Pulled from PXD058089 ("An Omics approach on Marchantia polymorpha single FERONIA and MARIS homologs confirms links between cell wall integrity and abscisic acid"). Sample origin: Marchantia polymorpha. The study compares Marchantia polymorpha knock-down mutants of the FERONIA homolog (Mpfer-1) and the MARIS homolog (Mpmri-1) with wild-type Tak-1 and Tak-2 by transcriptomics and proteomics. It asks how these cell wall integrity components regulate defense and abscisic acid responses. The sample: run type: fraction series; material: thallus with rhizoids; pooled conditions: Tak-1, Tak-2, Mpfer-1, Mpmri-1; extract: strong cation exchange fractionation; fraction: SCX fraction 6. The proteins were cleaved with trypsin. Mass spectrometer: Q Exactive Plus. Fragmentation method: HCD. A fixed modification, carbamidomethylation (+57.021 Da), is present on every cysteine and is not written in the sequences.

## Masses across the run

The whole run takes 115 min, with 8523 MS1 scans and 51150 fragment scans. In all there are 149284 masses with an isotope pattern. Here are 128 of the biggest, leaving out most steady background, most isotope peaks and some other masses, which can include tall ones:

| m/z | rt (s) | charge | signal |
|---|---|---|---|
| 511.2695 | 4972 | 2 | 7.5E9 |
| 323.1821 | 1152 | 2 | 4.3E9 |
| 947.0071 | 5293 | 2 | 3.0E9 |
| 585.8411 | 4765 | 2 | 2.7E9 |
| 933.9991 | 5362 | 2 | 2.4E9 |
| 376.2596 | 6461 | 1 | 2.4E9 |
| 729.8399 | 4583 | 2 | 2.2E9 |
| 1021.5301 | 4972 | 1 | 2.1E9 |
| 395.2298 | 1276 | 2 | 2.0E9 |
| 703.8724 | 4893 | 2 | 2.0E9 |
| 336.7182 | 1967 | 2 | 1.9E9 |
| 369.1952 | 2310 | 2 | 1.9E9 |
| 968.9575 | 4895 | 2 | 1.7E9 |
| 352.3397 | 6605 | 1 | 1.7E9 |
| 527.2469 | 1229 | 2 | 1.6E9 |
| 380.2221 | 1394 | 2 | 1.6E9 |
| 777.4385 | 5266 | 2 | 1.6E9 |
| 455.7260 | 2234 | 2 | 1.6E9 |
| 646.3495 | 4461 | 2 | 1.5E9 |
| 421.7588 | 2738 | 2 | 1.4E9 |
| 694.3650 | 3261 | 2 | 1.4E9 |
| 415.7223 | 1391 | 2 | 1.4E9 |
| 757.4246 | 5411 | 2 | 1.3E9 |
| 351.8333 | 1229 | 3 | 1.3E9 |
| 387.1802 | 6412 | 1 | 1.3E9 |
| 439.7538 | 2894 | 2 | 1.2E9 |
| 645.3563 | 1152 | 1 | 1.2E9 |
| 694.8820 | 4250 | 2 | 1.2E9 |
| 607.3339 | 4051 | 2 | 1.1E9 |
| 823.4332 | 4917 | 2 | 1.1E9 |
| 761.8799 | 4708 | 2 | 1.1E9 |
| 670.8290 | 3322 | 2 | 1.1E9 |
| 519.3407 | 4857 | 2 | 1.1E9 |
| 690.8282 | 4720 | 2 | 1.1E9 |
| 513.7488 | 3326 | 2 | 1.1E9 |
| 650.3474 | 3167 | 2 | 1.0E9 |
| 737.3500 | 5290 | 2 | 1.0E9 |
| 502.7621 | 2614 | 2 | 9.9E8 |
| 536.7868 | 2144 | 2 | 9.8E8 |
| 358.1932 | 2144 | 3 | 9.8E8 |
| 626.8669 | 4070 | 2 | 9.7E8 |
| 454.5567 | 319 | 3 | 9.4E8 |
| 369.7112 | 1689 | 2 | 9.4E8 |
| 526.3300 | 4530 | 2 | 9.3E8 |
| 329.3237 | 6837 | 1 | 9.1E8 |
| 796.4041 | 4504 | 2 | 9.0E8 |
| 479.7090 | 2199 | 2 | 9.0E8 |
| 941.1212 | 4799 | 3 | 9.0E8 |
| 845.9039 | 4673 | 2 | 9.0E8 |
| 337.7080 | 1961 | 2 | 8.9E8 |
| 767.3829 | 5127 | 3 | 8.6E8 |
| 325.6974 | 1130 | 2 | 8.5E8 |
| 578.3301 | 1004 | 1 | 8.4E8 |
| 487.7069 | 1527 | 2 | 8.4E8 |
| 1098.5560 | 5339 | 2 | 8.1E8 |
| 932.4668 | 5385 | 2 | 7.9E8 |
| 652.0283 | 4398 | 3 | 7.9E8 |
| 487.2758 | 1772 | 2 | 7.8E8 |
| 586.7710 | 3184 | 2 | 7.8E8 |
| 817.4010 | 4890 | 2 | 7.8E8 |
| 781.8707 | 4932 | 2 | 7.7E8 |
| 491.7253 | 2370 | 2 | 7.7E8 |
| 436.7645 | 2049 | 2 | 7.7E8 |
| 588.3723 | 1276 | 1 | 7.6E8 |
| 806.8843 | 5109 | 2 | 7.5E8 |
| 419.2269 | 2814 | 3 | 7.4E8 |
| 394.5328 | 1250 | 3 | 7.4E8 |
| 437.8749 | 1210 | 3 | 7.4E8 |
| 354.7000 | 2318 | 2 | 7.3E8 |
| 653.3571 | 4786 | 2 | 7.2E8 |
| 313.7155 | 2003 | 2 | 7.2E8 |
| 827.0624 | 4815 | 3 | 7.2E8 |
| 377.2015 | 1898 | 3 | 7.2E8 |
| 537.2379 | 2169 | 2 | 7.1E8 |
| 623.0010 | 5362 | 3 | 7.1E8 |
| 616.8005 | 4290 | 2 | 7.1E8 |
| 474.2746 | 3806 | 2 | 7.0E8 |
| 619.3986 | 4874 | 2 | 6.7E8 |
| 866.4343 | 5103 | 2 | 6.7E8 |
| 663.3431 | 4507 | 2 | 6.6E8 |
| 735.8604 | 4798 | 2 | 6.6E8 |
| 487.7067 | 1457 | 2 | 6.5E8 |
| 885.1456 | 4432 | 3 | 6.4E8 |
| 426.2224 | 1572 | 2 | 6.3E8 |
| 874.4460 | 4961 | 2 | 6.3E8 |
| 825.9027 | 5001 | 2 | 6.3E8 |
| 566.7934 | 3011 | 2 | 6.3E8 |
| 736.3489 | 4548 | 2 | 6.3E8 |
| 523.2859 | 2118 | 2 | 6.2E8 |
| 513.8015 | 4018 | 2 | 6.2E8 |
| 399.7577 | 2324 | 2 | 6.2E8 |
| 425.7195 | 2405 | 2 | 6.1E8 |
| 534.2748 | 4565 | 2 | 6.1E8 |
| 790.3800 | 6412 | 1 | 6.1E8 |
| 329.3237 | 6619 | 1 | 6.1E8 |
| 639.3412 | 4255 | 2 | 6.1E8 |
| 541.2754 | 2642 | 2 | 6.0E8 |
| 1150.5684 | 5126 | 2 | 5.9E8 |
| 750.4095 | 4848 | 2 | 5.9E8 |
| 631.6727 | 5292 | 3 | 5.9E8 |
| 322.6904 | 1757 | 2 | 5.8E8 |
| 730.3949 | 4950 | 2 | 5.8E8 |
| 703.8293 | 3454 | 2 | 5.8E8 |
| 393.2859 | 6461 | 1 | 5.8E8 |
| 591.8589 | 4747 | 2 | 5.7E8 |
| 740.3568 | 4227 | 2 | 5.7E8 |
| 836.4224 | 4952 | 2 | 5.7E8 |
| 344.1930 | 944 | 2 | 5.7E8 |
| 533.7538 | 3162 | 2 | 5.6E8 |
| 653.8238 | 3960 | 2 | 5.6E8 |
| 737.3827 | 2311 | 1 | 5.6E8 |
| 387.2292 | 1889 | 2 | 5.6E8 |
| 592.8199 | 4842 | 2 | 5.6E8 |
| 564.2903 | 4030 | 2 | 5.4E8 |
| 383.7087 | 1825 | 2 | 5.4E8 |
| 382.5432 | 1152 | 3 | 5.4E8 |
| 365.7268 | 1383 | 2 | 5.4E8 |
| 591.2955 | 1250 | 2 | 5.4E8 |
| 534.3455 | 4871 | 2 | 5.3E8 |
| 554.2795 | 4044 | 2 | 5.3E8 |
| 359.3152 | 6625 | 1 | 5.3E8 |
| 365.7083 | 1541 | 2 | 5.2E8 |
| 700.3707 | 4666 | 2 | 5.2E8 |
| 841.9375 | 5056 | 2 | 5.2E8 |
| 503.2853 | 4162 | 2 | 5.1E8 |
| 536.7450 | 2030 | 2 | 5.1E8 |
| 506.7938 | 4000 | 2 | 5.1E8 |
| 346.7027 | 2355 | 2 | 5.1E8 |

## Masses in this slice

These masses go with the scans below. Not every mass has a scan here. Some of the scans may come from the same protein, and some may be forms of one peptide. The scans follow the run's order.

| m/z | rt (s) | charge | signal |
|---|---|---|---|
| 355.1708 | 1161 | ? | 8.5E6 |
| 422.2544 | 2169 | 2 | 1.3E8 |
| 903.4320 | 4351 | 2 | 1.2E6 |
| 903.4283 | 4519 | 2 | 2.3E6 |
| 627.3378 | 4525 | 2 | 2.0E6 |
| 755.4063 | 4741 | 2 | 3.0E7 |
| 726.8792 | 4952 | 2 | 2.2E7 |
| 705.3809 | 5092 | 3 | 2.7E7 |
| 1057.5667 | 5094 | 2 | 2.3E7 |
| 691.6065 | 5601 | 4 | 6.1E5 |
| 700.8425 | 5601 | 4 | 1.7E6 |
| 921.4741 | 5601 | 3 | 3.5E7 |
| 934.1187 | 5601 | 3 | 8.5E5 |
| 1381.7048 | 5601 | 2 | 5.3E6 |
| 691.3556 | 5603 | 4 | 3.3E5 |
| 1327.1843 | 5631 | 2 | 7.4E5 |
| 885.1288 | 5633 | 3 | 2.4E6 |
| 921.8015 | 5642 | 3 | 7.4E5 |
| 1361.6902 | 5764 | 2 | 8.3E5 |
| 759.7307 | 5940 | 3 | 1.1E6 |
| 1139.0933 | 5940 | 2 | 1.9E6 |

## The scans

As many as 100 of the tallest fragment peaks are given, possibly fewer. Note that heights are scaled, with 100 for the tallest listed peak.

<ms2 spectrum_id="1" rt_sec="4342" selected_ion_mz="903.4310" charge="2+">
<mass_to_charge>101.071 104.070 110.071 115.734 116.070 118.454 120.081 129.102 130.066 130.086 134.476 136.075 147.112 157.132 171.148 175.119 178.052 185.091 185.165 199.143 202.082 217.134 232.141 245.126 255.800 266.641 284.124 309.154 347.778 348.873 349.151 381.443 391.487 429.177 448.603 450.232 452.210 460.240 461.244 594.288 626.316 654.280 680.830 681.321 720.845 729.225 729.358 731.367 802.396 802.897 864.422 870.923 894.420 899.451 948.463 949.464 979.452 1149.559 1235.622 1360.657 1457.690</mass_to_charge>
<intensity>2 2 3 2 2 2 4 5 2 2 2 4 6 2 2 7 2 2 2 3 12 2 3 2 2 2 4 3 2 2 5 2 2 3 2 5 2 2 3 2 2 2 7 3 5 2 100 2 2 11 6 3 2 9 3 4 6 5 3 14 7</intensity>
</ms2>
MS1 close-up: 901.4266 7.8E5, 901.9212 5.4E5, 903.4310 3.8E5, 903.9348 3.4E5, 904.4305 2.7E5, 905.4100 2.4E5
Interpreted peaks:
101.071	immonium Q
120.081	immonium F
175.119	y1
202.082	b2
217.134	int(FP-CO)
232.141	y2
245.126	int(FP)
309.154	int(PPN)
349.151	b3
429.177	b4-NH3
461.244	y5
594.288	int(PPNGID)
680.830	y13^2
720.845	y14-NH3^2
729.358	y14^2
802.897	y15^2
864.422	y8
894.420	parent-H2O^2
979.452	y9
1149.559	y11
1360.657	y13
1457.690	y14
First choice: SNFPPNGIDFQQGATGR
How sure: 0.99
Source protein: GDSL esterase/lipase (Mp_1g06380, A0AAF6AM57)

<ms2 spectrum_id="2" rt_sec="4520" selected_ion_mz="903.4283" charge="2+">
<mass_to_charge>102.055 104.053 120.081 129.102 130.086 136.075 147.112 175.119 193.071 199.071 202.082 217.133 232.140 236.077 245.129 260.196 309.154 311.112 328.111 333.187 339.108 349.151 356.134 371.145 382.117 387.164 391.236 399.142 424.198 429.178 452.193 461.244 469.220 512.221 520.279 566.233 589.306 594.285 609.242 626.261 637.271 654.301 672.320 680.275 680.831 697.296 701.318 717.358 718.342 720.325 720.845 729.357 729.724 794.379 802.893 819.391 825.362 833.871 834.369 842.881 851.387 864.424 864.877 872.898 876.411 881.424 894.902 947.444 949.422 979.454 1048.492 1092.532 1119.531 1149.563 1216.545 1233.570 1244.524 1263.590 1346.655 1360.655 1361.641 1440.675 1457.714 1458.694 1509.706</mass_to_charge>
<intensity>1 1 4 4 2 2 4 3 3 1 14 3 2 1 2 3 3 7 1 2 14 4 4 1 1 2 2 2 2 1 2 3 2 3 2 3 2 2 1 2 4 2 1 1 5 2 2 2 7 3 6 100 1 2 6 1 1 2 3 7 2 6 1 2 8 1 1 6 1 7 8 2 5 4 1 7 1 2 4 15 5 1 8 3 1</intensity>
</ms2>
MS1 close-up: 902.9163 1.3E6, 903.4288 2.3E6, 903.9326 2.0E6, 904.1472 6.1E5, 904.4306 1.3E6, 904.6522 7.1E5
Same precursor as scan 1, but 3 min later. The peaks in common include scan 1's y8, y9, y11, y13, y13^2, y14, y14^2 and y15^2.
Interpreted peaks:
120.081	immonium F
175.119	y1
202.082	b2
217.133	int(FP-CO)
232.140	y2
245.129	int(FP)
309.154	int(PPN)
333.187	y3
349.151	b3
429.178	b4-NH3
461.244	y5
589.306	y6
594.285	int(PPNGID)
672.320	y13-NH3^2
680.831	y13^2
697.296	b7-NH3
717.358	y7
720.845	y14-NH3^2
729.357	y14^2
794.379	y15-NH3^2
802.893	y15^2
851.387	y16-NH3^2
864.424	y8
979.454	y9
1092.532	y10
1149.563	y11
1263.590	y12
1360.655	y13
1440.675	y14-NH3
1457.714	y14
First choice: SNFPPNGIDFQQGATGR
How sure: 0.99
Source protein: GDSL esterase/lipase (Mp_1g06380, A0AAF6AM57)

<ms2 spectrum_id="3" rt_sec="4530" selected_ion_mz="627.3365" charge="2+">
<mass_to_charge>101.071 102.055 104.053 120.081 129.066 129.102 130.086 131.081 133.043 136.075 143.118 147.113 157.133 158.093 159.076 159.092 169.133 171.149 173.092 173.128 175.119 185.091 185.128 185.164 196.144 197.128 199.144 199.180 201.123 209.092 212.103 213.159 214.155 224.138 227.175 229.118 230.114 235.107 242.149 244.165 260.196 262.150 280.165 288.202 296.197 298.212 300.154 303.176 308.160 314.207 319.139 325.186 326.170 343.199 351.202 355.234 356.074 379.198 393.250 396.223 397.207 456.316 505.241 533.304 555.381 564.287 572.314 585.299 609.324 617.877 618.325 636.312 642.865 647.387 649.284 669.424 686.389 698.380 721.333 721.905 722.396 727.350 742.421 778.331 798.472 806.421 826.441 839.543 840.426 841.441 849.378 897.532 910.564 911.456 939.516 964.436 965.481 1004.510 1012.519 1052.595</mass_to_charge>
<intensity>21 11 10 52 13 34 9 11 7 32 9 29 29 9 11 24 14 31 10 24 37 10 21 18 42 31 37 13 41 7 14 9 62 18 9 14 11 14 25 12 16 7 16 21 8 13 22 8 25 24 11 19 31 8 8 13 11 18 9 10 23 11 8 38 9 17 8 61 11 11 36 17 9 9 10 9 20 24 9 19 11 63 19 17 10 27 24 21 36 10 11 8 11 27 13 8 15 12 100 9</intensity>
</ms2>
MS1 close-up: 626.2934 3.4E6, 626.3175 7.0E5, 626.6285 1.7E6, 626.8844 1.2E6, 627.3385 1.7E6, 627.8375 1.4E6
Interpreted peaks:
101.071	a1
120.081	immonium F
136.075	immonium Y
158.093	y1-NH3
175.119	y1
214.155	a2
224.138	b2-H2O
242.149	b2
303.176	y3
319.139	int(NFG)
325.186	b3-H2O
326.170	b3-NH3
343.199	b3
396.223	b4-H2O
397.207	b4-NH3
564.287	y5
618.325	parent-H2O^2
727.350	y6
840.426	y7
1012.519	y9
First choice: QITALYNFGAR
How sure: 0.99
Source protein: GDSL esterase/lipase (Mp_1g06380, A0AAF6AM57)
Further peaks fit a co-eluting peptide: QTLAGINPVVIK [z=2] - y1 147.113, b2 230.114, y2 260.196, y5 555.381, y6 669.424, b7 698.380, y9 910.564

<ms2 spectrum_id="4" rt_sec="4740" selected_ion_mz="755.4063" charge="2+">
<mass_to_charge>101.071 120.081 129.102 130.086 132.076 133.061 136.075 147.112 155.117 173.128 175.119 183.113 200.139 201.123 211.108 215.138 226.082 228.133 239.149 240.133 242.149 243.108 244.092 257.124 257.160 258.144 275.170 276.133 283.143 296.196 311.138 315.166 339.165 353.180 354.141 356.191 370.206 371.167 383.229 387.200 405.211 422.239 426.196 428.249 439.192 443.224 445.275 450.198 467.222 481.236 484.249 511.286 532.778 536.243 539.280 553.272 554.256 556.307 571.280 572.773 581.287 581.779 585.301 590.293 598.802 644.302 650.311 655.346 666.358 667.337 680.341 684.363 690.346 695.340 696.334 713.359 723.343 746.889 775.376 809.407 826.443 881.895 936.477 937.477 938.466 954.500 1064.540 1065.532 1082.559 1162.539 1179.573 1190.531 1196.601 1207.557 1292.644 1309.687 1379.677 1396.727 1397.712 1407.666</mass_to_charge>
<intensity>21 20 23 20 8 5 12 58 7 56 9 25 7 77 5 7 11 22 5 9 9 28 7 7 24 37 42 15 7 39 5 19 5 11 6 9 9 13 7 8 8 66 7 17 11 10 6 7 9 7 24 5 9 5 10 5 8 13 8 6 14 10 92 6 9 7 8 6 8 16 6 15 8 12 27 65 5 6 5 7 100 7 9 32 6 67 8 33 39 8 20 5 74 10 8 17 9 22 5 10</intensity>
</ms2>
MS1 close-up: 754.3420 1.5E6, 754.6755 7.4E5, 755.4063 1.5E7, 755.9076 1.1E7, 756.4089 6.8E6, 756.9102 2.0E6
Interpreted peaks:
101.071	immonium Q
120.081	immonium F
129.102	y1-H2O
130.086	y1-NH3
136.075	immonium Y
147.112	y1
173.128	a2
183.113	b2-H2O
200.139	int(LN-CO)
201.123	b2
228.133	int(LN)
242.149	int(QL)
243.108	int(NQ)
257.124	int(QQ)
257.160	y2-H2O
258.144	y2-NH3
275.170	y2
276.133	int(FQ)
283.143	int(YF-CO)
296.196	b3-H2O
311.138	int(YF)
315.166	int(SLN)
356.191	int(LNQ)
370.206	int(QQL)
371.167	int(NQQ)
405.211	y3-NH3
422.239	y3
428.249	b4
443.224	int(SLNQ)
484.249	int(LNQQ)
539.280	b5-NH3
556.307	b5
585.301	y4
590.293	y9-NH3^2
598.802	y9^2
655.346	y10^2
666.358	b6-H2O
667.337	b6-NH3
684.363	b6
690.346	y11-NH3^2
696.334	y5-NH3
713.359	y5
746.889	parent-NH3^2
826.443	y6
937.477	y7-NH3
954.500	y7
1065.532	y8-NH3
1082.559	y8
1179.573	y9-NH3
1196.601	y9
1309.687	y10
1396.727	y11
First choice: ISLNQQLQYFQK
How sure: 0.99
Source protein: GDSL esterase/lipase (Mp_1g06380, A0AAF6AM57)

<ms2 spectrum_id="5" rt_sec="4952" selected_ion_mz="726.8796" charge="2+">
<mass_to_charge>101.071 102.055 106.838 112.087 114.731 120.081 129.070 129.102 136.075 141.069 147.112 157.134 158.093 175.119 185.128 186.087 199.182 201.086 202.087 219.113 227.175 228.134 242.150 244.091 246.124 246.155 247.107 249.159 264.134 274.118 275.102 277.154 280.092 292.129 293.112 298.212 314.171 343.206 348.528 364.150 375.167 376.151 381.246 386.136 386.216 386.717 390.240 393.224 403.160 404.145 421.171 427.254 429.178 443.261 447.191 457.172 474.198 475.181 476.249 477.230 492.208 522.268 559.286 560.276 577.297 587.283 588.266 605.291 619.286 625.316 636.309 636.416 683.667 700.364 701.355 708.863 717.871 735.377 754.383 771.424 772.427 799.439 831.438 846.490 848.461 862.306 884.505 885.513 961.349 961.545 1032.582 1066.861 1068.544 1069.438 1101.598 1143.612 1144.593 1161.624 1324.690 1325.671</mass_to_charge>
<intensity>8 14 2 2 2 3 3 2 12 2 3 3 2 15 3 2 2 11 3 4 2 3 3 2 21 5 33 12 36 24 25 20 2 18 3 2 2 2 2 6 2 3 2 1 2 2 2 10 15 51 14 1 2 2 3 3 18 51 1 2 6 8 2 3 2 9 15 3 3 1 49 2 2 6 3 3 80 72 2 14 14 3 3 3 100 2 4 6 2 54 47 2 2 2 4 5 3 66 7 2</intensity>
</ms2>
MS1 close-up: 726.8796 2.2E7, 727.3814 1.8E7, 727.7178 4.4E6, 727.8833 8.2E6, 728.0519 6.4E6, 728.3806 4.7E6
Interpreted peaks:
101.071	a1
102.055	immonium E
112.087	immonium R-NH3
120.081	immonium F
136.075	immonium Y
157.134	int(AL-CO)
158.093	y1-NH3
175.119	y1
185.128	int(AL)
199.182	int(LL-CO)
201.086	int(EA)
219.113	int(FA)
227.175	int(LL)
244.091	int(NE)
246.155	y2
264.134	a2
274.118	b2-H2O
275.102	b2-NH3
292.129	b2
293.112	int(YE)
298.212	int(ALL)
314.171	int(EAL)
364.150	int(YEA)
393.224	y3
403.160	b3-H2O
404.145	b3-NH3
421.171	b3
427.254	int(EALL)
474.198	b4-H2O
475.181	b4-NH3
492.208	b4
522.268	y4
577.297	a5
587.283	b5-H2O
588.266	b5-NH3
605.291	b5
619.286	y5-NH3
636.309	y5
700.364	b6-H2O
701.355	b6-NH3
717.871	parent-H2O^2
735.377	y6
799.439	b7-H2O
831.438	y7-NH3
848.461	y7
961.545	y8
1032.582	y9
1143.612	y10-H2O
1144.593	y10-NH3
1161.624	y10
1324.690	y11
First choice: QYEALLVNEFAR
How sure: 0.99
Source protein: GDSL esterase/lipase (Mp_1g06380, A0AAF6AM57)

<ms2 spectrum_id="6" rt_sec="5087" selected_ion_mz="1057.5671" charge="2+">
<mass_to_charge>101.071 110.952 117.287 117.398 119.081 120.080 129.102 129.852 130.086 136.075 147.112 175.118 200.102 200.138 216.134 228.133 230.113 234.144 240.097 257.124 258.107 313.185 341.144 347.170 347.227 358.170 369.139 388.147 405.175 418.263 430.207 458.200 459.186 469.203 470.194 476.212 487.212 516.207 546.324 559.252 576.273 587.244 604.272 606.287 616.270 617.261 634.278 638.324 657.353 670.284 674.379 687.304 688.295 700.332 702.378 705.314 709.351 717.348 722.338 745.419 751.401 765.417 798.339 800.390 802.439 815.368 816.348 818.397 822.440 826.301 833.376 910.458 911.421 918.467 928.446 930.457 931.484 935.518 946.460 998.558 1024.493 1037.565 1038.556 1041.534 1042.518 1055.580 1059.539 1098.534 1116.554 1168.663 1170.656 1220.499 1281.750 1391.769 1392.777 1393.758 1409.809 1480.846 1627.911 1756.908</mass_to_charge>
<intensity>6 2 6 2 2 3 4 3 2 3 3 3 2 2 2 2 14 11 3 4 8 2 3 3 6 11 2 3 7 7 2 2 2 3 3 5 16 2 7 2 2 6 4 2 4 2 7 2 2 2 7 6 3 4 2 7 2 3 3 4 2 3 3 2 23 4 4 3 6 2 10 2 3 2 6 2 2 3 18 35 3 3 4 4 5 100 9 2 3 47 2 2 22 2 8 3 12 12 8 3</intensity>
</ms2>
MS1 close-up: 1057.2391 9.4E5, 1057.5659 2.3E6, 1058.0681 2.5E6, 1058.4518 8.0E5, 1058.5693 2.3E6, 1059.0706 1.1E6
Interpreted peaks:
101.071	immonium Q
120.080	immonium F
129.102	y1-H2O
130.086	y1-NH3
147.112	y1
200.102	int(AQ)
216.134	y2-H2O
228.133	int(VGA)
230.113	b2
234.144	y2
240.097	int(QE-H2O)
257.124	int(QQ)
258.107	int(QE)
313.185	int(AQL)
341.144	b3-NH3
347.170	int(FAQ)
347.227	y3
358.170	b3
405.175	int(QEF)
418.263	y4
469.203	b4-H2O
476.212	int(QEFA)
487.212	b4
546.324	y5
606.287	a5
616.270	b5-H2O
634.278	b5
657.353	y6-NH3
674.379	y6
687.304	b6-H2O
688.295	b6-NH3
705.314	b6
745.419	y7
802.439	y8
815.368	b7-H2O
816.348	b7-NH3
833.376	b7
918.467	a8
928.446	b8-H2O
946.460	b8
998.558	y10
1037.565	y11-H2O
1038.556	y11-NH3
1041.534	b9-H2O
1042.518	b9-NH3
1055.580	y11
1059.539	b9
1116.554	b10
1168.663	y12
1281.750	y13
1392.777	y14-NH3
1409.809	y14
1480.846	y15
1627.911	y16
First choice: TQQEFAQLLGPVGAQQALSK
How sure: 0.99
Source protein: GDSL esterase/lipase (Mp_1g06380, A0AAF6AM57)

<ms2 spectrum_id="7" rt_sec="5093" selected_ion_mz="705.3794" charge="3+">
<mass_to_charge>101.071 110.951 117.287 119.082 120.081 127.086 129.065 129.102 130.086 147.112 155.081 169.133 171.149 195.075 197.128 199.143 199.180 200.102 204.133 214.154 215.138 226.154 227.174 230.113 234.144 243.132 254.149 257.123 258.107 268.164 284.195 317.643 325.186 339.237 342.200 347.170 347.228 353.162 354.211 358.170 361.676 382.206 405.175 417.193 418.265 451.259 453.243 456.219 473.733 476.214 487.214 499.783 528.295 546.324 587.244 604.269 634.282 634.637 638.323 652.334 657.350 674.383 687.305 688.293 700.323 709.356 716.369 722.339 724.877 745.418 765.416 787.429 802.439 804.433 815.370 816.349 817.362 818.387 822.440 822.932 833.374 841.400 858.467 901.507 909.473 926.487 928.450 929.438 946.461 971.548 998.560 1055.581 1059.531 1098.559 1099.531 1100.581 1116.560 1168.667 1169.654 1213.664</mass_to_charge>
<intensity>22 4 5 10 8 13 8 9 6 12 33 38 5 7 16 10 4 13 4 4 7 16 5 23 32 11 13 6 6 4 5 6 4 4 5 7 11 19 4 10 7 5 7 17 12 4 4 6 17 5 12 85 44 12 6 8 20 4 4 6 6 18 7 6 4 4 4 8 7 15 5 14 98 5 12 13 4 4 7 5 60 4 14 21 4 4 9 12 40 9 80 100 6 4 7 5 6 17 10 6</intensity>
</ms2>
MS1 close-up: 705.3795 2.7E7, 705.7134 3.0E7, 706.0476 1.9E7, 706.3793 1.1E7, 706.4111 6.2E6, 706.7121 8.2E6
The same neutral mass as scan 6, in a different charge state and at about the same time. Recurring here: scan 6's y4, y5, y6, y7, y8, y10, y11 and y12.
Interpreted peaks:
101.071	immonium Q
120.081	immonium F
127.086	int(GP-CO)
129.065	int(GA)
129.102	y1-H2O
130.086	y1-NH3
147.112	y1
155.081	int(GP)
169.133	int(PV-CO)
197.128	int(PV)
199.180	int(LL-CO)
200.102	int(AQ)
227.174	int(LL)
230.113	b2
234.144	y2
254.149	int(GPV)
257.123	int(QQ)
258.107	int(QE)
268.164	int(LGP)
284.195	int(LLG)
325.186	int(PVGA)
347.170	int(FAQ)
347.228	y3
358.170	b3
405.175	int(QEF)
418.265	y4
451.259	y9^2
453.243	int(PVGAQ)
476.214	int(QEFA)
487.214	b4
499.783	y10^2
528.295	y11^2
546.324	y5
634.282	b5
657.350	y6-NH3
674.383	y6
687.305	b6-H2O
688.293	b6-NH3
745.418	y7
802.439	y8
815.370	b7-H2O
816.349	b7-NH3
833.374	b7
901.507	y9
928.450	b8-H2O
929.438	b8-NH3
946.461	b8
998.560	y10
1055.581	y11
1098.559	b10-H2O
1099.531	b10-NH3
1116.560	b10
1168.667	y12
First choice: TQQEFAQLLGPVGAQQALSK
How sure: 0.99
Source protein: GDSL esterase/lipase (Mp_1g06380, A0AAF6AM57)

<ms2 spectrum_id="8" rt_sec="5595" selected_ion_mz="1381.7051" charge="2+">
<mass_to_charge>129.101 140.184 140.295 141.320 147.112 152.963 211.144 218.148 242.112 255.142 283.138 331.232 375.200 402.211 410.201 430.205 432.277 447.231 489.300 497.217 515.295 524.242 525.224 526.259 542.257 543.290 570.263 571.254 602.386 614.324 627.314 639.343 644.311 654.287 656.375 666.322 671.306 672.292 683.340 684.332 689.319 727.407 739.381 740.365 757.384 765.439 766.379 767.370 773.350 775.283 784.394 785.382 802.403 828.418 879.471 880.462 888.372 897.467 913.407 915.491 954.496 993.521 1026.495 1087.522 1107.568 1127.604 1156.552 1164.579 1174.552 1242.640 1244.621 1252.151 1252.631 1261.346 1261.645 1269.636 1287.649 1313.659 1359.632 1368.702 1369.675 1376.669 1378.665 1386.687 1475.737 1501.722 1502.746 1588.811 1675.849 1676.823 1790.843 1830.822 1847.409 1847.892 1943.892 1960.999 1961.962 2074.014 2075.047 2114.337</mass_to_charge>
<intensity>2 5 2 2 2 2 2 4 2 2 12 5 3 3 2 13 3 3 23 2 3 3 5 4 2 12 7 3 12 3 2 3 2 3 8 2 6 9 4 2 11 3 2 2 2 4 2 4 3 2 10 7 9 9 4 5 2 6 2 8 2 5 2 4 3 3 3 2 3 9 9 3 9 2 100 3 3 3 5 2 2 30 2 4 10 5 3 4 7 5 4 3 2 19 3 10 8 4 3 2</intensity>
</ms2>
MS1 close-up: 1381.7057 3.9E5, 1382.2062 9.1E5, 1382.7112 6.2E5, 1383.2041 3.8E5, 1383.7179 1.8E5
Interpreted peaks:
129.101	y1-H2O
147.112	y1
218.148	y2
242.112	b3-H2O
283.138	int(PAN)
331.232	y3
375.200	int(NFI)
410.201	b5-H2O
430.205	int(PANF)
432.277	y4
489.300	y5
524.242	b6-H2O
525.224	b6-NH3
542.257	b6
543.290	int(PANFI)
602.386	y6
656.375	int(PANFIL)
671.306	b7-H2O
672.292	b7-NH3
689.319	b7
765.439	y7
784.394	b8-H2O
785.382	b8-NH3
802.403	b8
879.471	y8
897.467	b9-H2O
915.491	b9
954.496	b10-H2O
993.521	y9
1087.522	b11
1107.568	y10
1156.552	b12-H2O
1164.579	y11
1174.552	b12
1244.621	y12-NH3
1252.151	y24^2
1261.645	y12
1269.636	b13-H2O
1287.649	b13
1359.632	y13-NH3
1368.702	b14-H2O
1369.675	b14-NH3
1376.669	y13
1475.737	y14
1501.722	b15
1588.811	y15
1675.849	y16
1790.843	y17
1847.892	y18
1960.999	y19
First choice: TSAPANFILGDSLVDPGNNNYIGTLAK
How sure: 0.99
Source protein: GDSL esterase/lipase (Mp_1g06380, A0AAF6AM57)

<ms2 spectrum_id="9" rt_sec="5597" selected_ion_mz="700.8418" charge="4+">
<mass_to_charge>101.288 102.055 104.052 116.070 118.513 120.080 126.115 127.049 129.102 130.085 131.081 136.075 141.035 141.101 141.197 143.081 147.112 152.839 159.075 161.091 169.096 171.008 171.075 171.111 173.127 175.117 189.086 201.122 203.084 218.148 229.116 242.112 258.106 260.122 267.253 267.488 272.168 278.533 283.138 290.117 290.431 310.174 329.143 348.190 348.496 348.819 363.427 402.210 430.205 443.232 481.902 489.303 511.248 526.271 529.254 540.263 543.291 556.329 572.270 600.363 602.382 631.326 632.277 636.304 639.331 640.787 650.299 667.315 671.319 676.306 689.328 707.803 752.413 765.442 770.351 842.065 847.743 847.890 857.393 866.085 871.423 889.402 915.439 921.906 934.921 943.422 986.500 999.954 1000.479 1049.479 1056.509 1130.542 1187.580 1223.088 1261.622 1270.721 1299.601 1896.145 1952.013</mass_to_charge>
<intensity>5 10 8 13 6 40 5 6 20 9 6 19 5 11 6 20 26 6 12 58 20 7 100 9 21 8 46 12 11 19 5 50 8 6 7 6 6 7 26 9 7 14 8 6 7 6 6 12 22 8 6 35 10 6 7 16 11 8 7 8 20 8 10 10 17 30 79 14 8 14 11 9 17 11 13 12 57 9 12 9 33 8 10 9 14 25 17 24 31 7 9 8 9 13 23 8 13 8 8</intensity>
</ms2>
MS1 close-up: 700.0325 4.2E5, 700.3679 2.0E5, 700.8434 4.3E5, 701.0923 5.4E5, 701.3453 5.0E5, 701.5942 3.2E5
Interpreted peaks:
120.080	immonium F
129.102	y1-H2O
130.085	y1-NH3
136.075	immonium Y
147.112	y1
161.091	a2
171.075	b2-H2O
189.086	b2
201.122	y2-NH3
218.148	y2
242.112	b3-H2O
260.122	b3
283.138	int(PAN)
430.205	int(PANF)
489.303	y5
543.291	int(PANFI)
602.382	y6
631.326	y12^2
671.319	b7-H2O
689.328	b7
707.803	y13^2
765.442	y7
857.393	y16^2
934.921	y18-NH3^2
943.422	y18^2
999.954	y19^2
1056.509	y20^2
1261.622	y12
First choice: TSAPANFILGDSLVDPGNNNYIGTLAK plus a calcium ion in place of two protons (+37.947 Da), site not determined
How sure: 0.40
Source protein: GDSL esterase/lipase (Mp_1g06380, A0AAF6AM57), if the peptide is right

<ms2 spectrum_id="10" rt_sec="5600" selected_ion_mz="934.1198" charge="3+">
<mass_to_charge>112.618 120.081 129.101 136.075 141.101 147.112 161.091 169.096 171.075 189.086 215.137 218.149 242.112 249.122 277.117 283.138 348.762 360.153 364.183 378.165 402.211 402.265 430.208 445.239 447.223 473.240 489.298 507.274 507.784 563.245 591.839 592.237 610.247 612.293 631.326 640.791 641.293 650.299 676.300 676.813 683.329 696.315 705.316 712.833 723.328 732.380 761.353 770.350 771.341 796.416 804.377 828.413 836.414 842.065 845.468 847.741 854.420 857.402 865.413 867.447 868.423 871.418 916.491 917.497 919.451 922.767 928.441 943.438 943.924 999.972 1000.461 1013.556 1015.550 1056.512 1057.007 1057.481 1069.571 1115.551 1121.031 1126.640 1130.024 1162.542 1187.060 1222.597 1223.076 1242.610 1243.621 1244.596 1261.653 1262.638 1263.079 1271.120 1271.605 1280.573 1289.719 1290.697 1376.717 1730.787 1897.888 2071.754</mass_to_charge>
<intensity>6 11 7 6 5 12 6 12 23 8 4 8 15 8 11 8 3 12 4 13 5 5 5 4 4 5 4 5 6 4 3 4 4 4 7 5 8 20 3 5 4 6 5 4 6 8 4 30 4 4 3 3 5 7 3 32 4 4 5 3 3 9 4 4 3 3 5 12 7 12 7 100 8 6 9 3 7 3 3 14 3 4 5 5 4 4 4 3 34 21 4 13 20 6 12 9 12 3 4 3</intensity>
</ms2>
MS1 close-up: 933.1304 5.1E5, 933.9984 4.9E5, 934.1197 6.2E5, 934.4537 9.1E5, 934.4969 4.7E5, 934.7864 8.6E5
Interpreted peaks:
120.081	immonium F
129.101	y1-H2O
136.075	immonium Y
147.112	y1
161.091	a2
171.075	b2-H2O
189.086	b2
218.149	y2
242.112	b3-H2O
283.138	int(PAN)
430.208	int(PANF)
489.298	y5
631.326	y12^2
847.741	y24^3
871.418	y25^3
928.441	parent-NH3^3
943.438	y18^2
999.972	y19^2
1056.512	y20^2
1057.007	y20^2 M+1
1121.031	y21-H2O^2
1187.060	y22^2
1222.597	y23^2
1243.621	y12-H2O
1261.653	y12
1271.120	y24^2
First choice: TSAPANFILGDSLVDPGNNNYIGTLAK and a calcium ion in place of two protons (+37.947 Da), position not fixed by the fragments
How sure: 0.40
Source protein: GDSL esterase/lipase (Mp_1g06380, A0AAF6AM57), if the peptide is right

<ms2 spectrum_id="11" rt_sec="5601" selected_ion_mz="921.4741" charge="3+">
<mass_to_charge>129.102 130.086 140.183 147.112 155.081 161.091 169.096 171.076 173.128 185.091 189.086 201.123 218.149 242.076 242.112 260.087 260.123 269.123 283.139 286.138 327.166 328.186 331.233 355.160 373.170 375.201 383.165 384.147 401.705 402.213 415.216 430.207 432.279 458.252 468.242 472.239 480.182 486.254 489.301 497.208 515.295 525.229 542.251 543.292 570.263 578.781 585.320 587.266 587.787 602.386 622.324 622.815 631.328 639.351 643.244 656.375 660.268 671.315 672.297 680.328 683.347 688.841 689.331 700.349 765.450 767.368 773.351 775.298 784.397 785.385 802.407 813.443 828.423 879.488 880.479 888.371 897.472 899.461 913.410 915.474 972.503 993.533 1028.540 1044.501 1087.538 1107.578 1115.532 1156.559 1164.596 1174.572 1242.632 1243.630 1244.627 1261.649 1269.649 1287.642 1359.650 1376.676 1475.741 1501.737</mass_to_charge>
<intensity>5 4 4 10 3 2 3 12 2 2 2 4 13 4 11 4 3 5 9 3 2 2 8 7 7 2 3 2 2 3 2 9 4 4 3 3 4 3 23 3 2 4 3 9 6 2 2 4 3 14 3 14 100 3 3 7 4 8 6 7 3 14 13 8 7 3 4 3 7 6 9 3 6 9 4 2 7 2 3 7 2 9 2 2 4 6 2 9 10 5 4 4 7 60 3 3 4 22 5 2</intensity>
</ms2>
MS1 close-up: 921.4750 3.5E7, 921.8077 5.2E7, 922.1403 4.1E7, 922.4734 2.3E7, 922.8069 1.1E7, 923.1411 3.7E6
Same neutral mass as scan 8, at another charge and at about the same time. Shared peaks include that scan's y7, y8, y9, y10, y11, y12, y13 and y14.
Interpreted peaks:
129.102	y1-H2O
130.086	y1-NH3
147.112	y1
155.081	int(PG)
161.091	a2
169.096	int(AP)
171.076	b2-H2O
189.086	b2
201.123	y2-NH3
218.149	y2
242.076	int(GDS-H2O)
242.112	b3-H2O
260.087	int(GDS)
260.123	b3
269.123	int(PGN)
283.139	int(PAN)
286.138	int(LGD)
327.166	int(SAPA)
328.186	int(LVD)
331.233	y3
373.170	int(LGDS)
375.201	int(NFI)
383.165	int(PGNN)
384.147	int(DPGN)
415.216	int(DSLV)
430.207	int(PANF)
432.279	y4
489.301	y5
497.208	int(PGNNN)
525.229	b6-NH3
542.251	b6
543.292	int(PANFI)
602.386	y6
622.324	y12-H2O^2
622.815	y12-NH3^2
631.328	y12^2
656.375	int(PANFIL)
660.268	int(PGNNNY)
671.315	b7-H2O
672.297	b7-NH3
680.328	y13-NH3^2
688.841	y13^2
765.450	y7
784.397	b8-H2O
785.385	b8-NH3
802.407	b8
879.488	y8
897.472	b9-H2O
972.503	b10
993.533	y9
1028.540	y20-H2O^2
1087.538	b11
1107.578	y10
1156.559	b12-H2O
1164.596	y11
1174.572	b12
1243.630	y12-H2O
1244.627	y12-NH3
1261.649	y12
1269.649	b13-H2O
1287.642	b13
1359.650	y13-NH3
1376.676	y13
1475.741	y14
1501.737	b15
First choice: TSAPANFILGDSLVDPGNNNYIGTLAK
How sure: 0.99
Source protein: GDSL esterase/lipase (Mp_1g06380, A0AAF6AM57)

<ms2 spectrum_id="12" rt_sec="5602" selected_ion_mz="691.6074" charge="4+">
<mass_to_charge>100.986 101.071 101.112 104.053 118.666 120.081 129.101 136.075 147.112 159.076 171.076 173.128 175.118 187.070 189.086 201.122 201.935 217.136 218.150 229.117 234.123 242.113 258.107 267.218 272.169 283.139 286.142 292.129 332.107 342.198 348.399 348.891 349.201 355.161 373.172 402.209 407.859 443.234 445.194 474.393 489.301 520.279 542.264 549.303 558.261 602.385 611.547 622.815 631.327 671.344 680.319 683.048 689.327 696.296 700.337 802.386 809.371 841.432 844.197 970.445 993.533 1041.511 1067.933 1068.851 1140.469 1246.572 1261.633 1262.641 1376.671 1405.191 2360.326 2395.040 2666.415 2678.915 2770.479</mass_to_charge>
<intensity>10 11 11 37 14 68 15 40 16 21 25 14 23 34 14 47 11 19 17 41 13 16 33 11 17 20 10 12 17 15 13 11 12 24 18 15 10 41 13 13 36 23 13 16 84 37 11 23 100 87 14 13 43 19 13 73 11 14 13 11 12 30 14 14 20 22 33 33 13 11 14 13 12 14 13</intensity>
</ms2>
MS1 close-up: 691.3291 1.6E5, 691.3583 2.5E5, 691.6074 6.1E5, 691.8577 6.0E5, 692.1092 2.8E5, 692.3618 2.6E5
Interpreted peaks:
120.081	immonium F
129.101	y1-H2O
136.075	immonium Y
147.112	y1
171.076	b2-H2O
189.086	b2
201.122	y2-NH3
218.150	y2
242.113	b3-H2O
283.139	int(PAN)
373.172	int(LGDS)
489.301	y5
602.385	y6
622.815	y12-NH3^2
631.327	y12^2
689.327	b7
993.533	y9
1376.671	y13
First choice: TSAPANFILGDSLVDPGNNNYIGTLAK selected as M+1
How sure: 0.90
Source protein: GDSL esterase/lipase (Mp_1g06380, A0AAF6AM57)

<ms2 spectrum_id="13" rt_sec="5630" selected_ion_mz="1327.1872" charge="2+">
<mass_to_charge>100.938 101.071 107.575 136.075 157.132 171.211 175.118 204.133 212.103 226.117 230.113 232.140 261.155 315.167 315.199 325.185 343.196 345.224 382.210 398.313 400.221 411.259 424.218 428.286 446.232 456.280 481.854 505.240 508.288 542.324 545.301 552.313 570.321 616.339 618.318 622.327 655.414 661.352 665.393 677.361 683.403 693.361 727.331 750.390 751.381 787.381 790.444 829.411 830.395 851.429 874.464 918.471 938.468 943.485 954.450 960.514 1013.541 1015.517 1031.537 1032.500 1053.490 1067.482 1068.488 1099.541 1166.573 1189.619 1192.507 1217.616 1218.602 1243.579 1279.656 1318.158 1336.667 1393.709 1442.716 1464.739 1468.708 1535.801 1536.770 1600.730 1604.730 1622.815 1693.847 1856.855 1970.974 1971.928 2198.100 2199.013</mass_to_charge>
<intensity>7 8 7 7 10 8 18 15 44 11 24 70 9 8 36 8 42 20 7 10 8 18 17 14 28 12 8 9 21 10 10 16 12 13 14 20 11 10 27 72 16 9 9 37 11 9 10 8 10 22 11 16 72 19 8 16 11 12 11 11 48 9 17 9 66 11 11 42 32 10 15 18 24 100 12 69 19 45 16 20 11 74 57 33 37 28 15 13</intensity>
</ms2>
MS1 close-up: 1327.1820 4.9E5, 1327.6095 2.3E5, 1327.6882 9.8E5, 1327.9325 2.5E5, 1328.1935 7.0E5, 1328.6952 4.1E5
Interpreted peaks:
136.075	immonium Y
175.118	y1
212.103	b3-H2O
230.113	b3
232.140	y2
315.199	a4
325.185	b4-H2O
343.196	b4
345.224	y3
428.286	a5
456.280	b5
508.288	y4
542.324	a7
552.313	b7-H2O
570.321	b7
622.327	y5
655.414	a8
665.393	b8-H2O
683.403	b8
693.361	y6
750.390	y7
851.429	y8
938.468	y9
943.485	b10-NH3
960.514	b10
1013.541	b11-H2O
1031.537	b11
1053.490	y10
1099.541	y23^2
1166.573	y11
1189.619	b13
1279.656	y12
1318.158	parent-H2O^2
1336.667	y13
1393.709	y14
1464.739	y15
1535.801	y16
1622.815	y17
1693.847	y18
1970.974	y20
2198.100	y23
First choice: GTAILGGLNYASAAGGILDSTGANYIGR
How sure: 0.99
Source protein: GDSL esterase/lipase (Mp_1g06380, A0AAF6AM57)

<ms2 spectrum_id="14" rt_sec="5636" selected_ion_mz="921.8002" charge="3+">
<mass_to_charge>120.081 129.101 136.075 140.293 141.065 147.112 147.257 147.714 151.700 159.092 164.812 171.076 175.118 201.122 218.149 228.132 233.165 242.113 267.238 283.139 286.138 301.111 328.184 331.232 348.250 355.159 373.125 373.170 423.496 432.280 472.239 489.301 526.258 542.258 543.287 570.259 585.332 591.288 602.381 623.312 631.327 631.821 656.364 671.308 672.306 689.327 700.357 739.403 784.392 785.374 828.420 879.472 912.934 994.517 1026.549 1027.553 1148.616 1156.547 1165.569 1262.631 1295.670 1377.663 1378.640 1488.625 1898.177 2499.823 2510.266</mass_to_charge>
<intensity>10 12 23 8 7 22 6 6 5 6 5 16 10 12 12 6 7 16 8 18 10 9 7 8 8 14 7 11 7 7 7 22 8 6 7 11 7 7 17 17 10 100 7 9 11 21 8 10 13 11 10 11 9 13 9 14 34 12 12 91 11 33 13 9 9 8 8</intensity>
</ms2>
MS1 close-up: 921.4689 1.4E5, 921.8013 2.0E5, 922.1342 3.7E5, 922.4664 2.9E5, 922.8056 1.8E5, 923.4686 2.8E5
Relative to scan 11, the neutral mass is about 0.98 Da heavier. The peaks in common include scan 11's b6, y1, y2, y3, y4, y5 and y6. Moved by the same mass, divided by the ion's charge: that scan's y9 to 994.517, y11 to 1165.569, y12 to 1262.631, y12^2 to 631.821, y13 to 1377.663.
Interpreted peaks:
120.081	immonium F
129.101	y1-H2O
136.075	immonium Y
147.112	y1
171.076	b2-H2O
201.122	y2-NH3
218.149	y2
242.113	b3-H2O
283.139	int(PAN)
286.138	int(LGD)
328.184	int(LVD)
331.232	y3
373.170	int(LGDS)
432.280	y4
489.301	y5
542.258	b6
543.287	int(PANFI)
602.381	y6
623.312	y12-NH3^2
631.821	y12^2
671.308	b7-H2O
689.327	b7
784.392	b8-H2O
785.374	b8-NH3
994.517	y9
1156.547	b12-H2O
1165.569	y11
1262.631	y12
1377.663	y13
First choice: TSAPANFILGDSLVDPGNN[Deamidated]NYIGTLAK
How sure: 0.50
Runners-up: TSAPANFILGDSLVDPGNNN[Deamidated]YIGTLAK 0.35
Positional isomers that this scan does not fully resolve.
Source protein: GDSL esterase/lipase (Mp_1g06380, A0AAF6AM57)

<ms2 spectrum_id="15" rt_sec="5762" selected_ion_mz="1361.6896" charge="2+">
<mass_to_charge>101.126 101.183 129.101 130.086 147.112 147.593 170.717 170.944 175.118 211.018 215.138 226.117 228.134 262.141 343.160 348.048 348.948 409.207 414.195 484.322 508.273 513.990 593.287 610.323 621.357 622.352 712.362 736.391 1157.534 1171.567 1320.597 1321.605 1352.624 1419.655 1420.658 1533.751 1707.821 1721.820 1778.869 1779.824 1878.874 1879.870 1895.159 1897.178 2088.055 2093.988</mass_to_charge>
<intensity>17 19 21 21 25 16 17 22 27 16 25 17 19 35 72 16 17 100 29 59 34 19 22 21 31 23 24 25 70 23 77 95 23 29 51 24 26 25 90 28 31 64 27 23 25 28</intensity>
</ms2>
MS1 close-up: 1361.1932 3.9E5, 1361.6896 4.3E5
Interpreted peaks:
129.101	y1-H2O
130.086	y1-NH3
147.112	y1
228.134	b2
262.141	y2
343.160	b3
409.207	y3
414.195	int(NDLA)
508.273	y4
610.323	b6-H2O
621.357	y5
712.362	b7-NH3
736.391	y6
1157.534	y10
1171.567	b12-NH3
1320.597	y11
1321.605	y11 M+1
1419.655	y12
1420.658	y12 M+1
1878.874	y17
1879.870	y17 M+1
First choice: LNDLATTLTGSTLVYGNSYDLVFDK selected as M+2
How sure: 0.75
Runners-up: LNDLATTLTGSTLVYGN[Deamidated]SYDLVFDK selected as M+1 0.15
A deamidated peptide is hard to tell from a heavier isotope of the unmodified one.
Source protein: GDSL esterase/lipase (Mp_1g06380, A0AAF6AM57)

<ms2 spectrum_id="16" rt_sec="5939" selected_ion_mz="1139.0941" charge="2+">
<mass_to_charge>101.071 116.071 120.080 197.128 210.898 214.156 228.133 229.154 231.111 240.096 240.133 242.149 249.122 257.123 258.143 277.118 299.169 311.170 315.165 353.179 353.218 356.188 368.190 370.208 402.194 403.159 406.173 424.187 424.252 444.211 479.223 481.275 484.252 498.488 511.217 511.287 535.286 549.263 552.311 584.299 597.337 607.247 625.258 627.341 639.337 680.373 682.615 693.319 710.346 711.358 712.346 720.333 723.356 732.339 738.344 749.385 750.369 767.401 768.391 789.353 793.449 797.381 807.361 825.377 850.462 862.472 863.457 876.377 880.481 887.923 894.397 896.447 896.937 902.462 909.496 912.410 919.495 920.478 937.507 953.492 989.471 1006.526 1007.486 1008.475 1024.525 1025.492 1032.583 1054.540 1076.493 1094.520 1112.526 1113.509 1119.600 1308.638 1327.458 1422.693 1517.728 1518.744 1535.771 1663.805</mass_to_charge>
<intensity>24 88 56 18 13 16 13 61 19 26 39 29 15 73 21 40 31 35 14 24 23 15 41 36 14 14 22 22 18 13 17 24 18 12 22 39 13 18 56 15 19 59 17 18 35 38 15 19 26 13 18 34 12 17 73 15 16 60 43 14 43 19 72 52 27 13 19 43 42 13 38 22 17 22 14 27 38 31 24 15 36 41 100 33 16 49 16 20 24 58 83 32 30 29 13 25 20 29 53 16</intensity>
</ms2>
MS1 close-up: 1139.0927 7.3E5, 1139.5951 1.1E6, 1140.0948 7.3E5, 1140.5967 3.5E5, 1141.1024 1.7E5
Interpreted peaks:
101.071	immonium Q
116.071	y1
120.080	immonium F
228.133	int(GGL)
229.154	y2
240.133	int(GLS-H2O)
249.122	a2
258.143	int(GLS)
277.118	b2
299.169	int(QLG)
311.170	int(PVN)
315.165	int(SGGL)
370.208	int(IQQ)
406.173	b3-H2O
424.187	b3
424.252	int(PVNI)
484.252	int(NIQQ)
511.217	b4
552.311	int(PVNIQ)
607.247	b6-H2O
625.258	b6
680.373	int(PVNIQQ)
710.346	a7
720.333	b7-H2O
738.344	b7
797.381	a8
807.361	b8-H2O
825.377	b8
894.397	b9-H2O
912.410	b9
1007.486	b10-H2O
1025.492	b10
1094.520	b11-H2O
1112.526	b11
1308.638	b13
1422.693	b14
1518.744	b15-NH3
1535.771	b15
First choice: EFFSGGLSSISPVNIQQLGSLP
How sure: 0.99
Source protein: GDSL esterase/lipase (Mp_1g06380, A0AAF6AM57)

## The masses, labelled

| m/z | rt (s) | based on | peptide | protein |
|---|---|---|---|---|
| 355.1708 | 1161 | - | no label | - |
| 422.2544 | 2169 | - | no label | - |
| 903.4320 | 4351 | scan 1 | SNFPPNGIDFQQGATGR | GDSL esterase/lipase (A0AAF6AM57) |
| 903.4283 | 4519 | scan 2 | SNFPPNGIDFQQGATGR | GDSL esterase/lipase (A0AAF6AM57) |
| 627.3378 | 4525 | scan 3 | QITALYNFGAR | GDSL esterase/lipase (A0AAF6AM57) |
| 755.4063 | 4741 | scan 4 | ISLNQQLQYFQK | GDSL esterase/lipase (A0AAF6AM57) |
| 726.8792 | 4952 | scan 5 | QYEALLVNEFAR | GDSL esterase/lipase (A0AAF6AM57) |
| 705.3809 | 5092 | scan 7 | TQQEFAQLLGPVGAQQALSK | GDSL esterase/lipase (A0AAF6AM57) |
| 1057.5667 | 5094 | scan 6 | TQQEFAQLLGPVGAQQALSK | GDSL esterase/lipase (A0AAF6AM57) |
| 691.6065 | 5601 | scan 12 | TSAPANFILGDSLVDPGNNNYIGTLAK selected as M+1 | GDSL esterase/lipase (A0AAF6AM57) |
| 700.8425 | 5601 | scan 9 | TSAPANFILGDSLVDPGNNNYIGTLAK, carrying a calcium ion in place of two protons (+37.947 Da) at an undetermined site (only a guess) | GDSL esterase/lipase (A0AAF6AM57), if the peptide is right |
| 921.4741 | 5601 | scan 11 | TSAPANFILGDSLVDPGNNNYIGTLAK | GDSL esterase/lipase (A0AAF6AM57) |
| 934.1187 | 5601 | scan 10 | TSAPANFILGDSLVDPGNNNYIGTLAK and a calcium ion in place of two protons (+37.947 Da), position not fixed by the fragments (only a guess) | GDSL esterase/lipase (A0AAF6AM57), if the peptide is right |
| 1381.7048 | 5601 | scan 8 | TSAPANFILGDSLVDPGNNNYIGTLAK | GDSL esterase/lipase (A0AAF6AM57) |
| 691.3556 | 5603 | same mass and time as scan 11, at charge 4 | TSAPANFILGDSLVDPGNNNYIGTLAK | GDSL esterase/lipase (A0AAF6AM57) |
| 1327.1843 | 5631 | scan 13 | GTAILGGLNYASAAGGILDSTGANYIGR | GDSL esterase/lipase (A0AAF6AM57) |
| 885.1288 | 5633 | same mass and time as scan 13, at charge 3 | GTAILGGLNYASAAGGILDSTGANYIGR | GDSL esterase/lipase (A0AAF6AM57) |
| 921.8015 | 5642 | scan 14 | TSAPANFILGDSLVDPGNN[Deamidated]NYIGTLAK (site uncertain) | GDSL esterase/lipase (A0AAF6AM57) |
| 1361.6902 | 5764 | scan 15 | LNDLATTLTGSTLVYGNSYDLVFDK selected as M+2 (uncertain) | GDSL esterase/lipase (A0AAF6AM57) |
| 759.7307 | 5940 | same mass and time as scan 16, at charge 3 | EFFSGGLSSISPVNIQQLGSLP | GDSL esterase/lipase (A0AAF6AM57) |
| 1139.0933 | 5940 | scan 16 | EFFSGGLSSISPVNIQQLGSLP | GDSL esterase/lipase (A0AAF6AM57) |

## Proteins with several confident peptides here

- Scans 1, 2, 3, 4, 5, 6, 7, 8, 11, 12, 13, 14, 15 and 16: 9 peptides of GDSL esterase/lipase (Mp_1g06380, A0AAF6AM57). These scans cover residues 38-81, 111-170, 201-223, 269-293 and 353-374 of its 374 residues. Scans 9 and 10 may belong here too.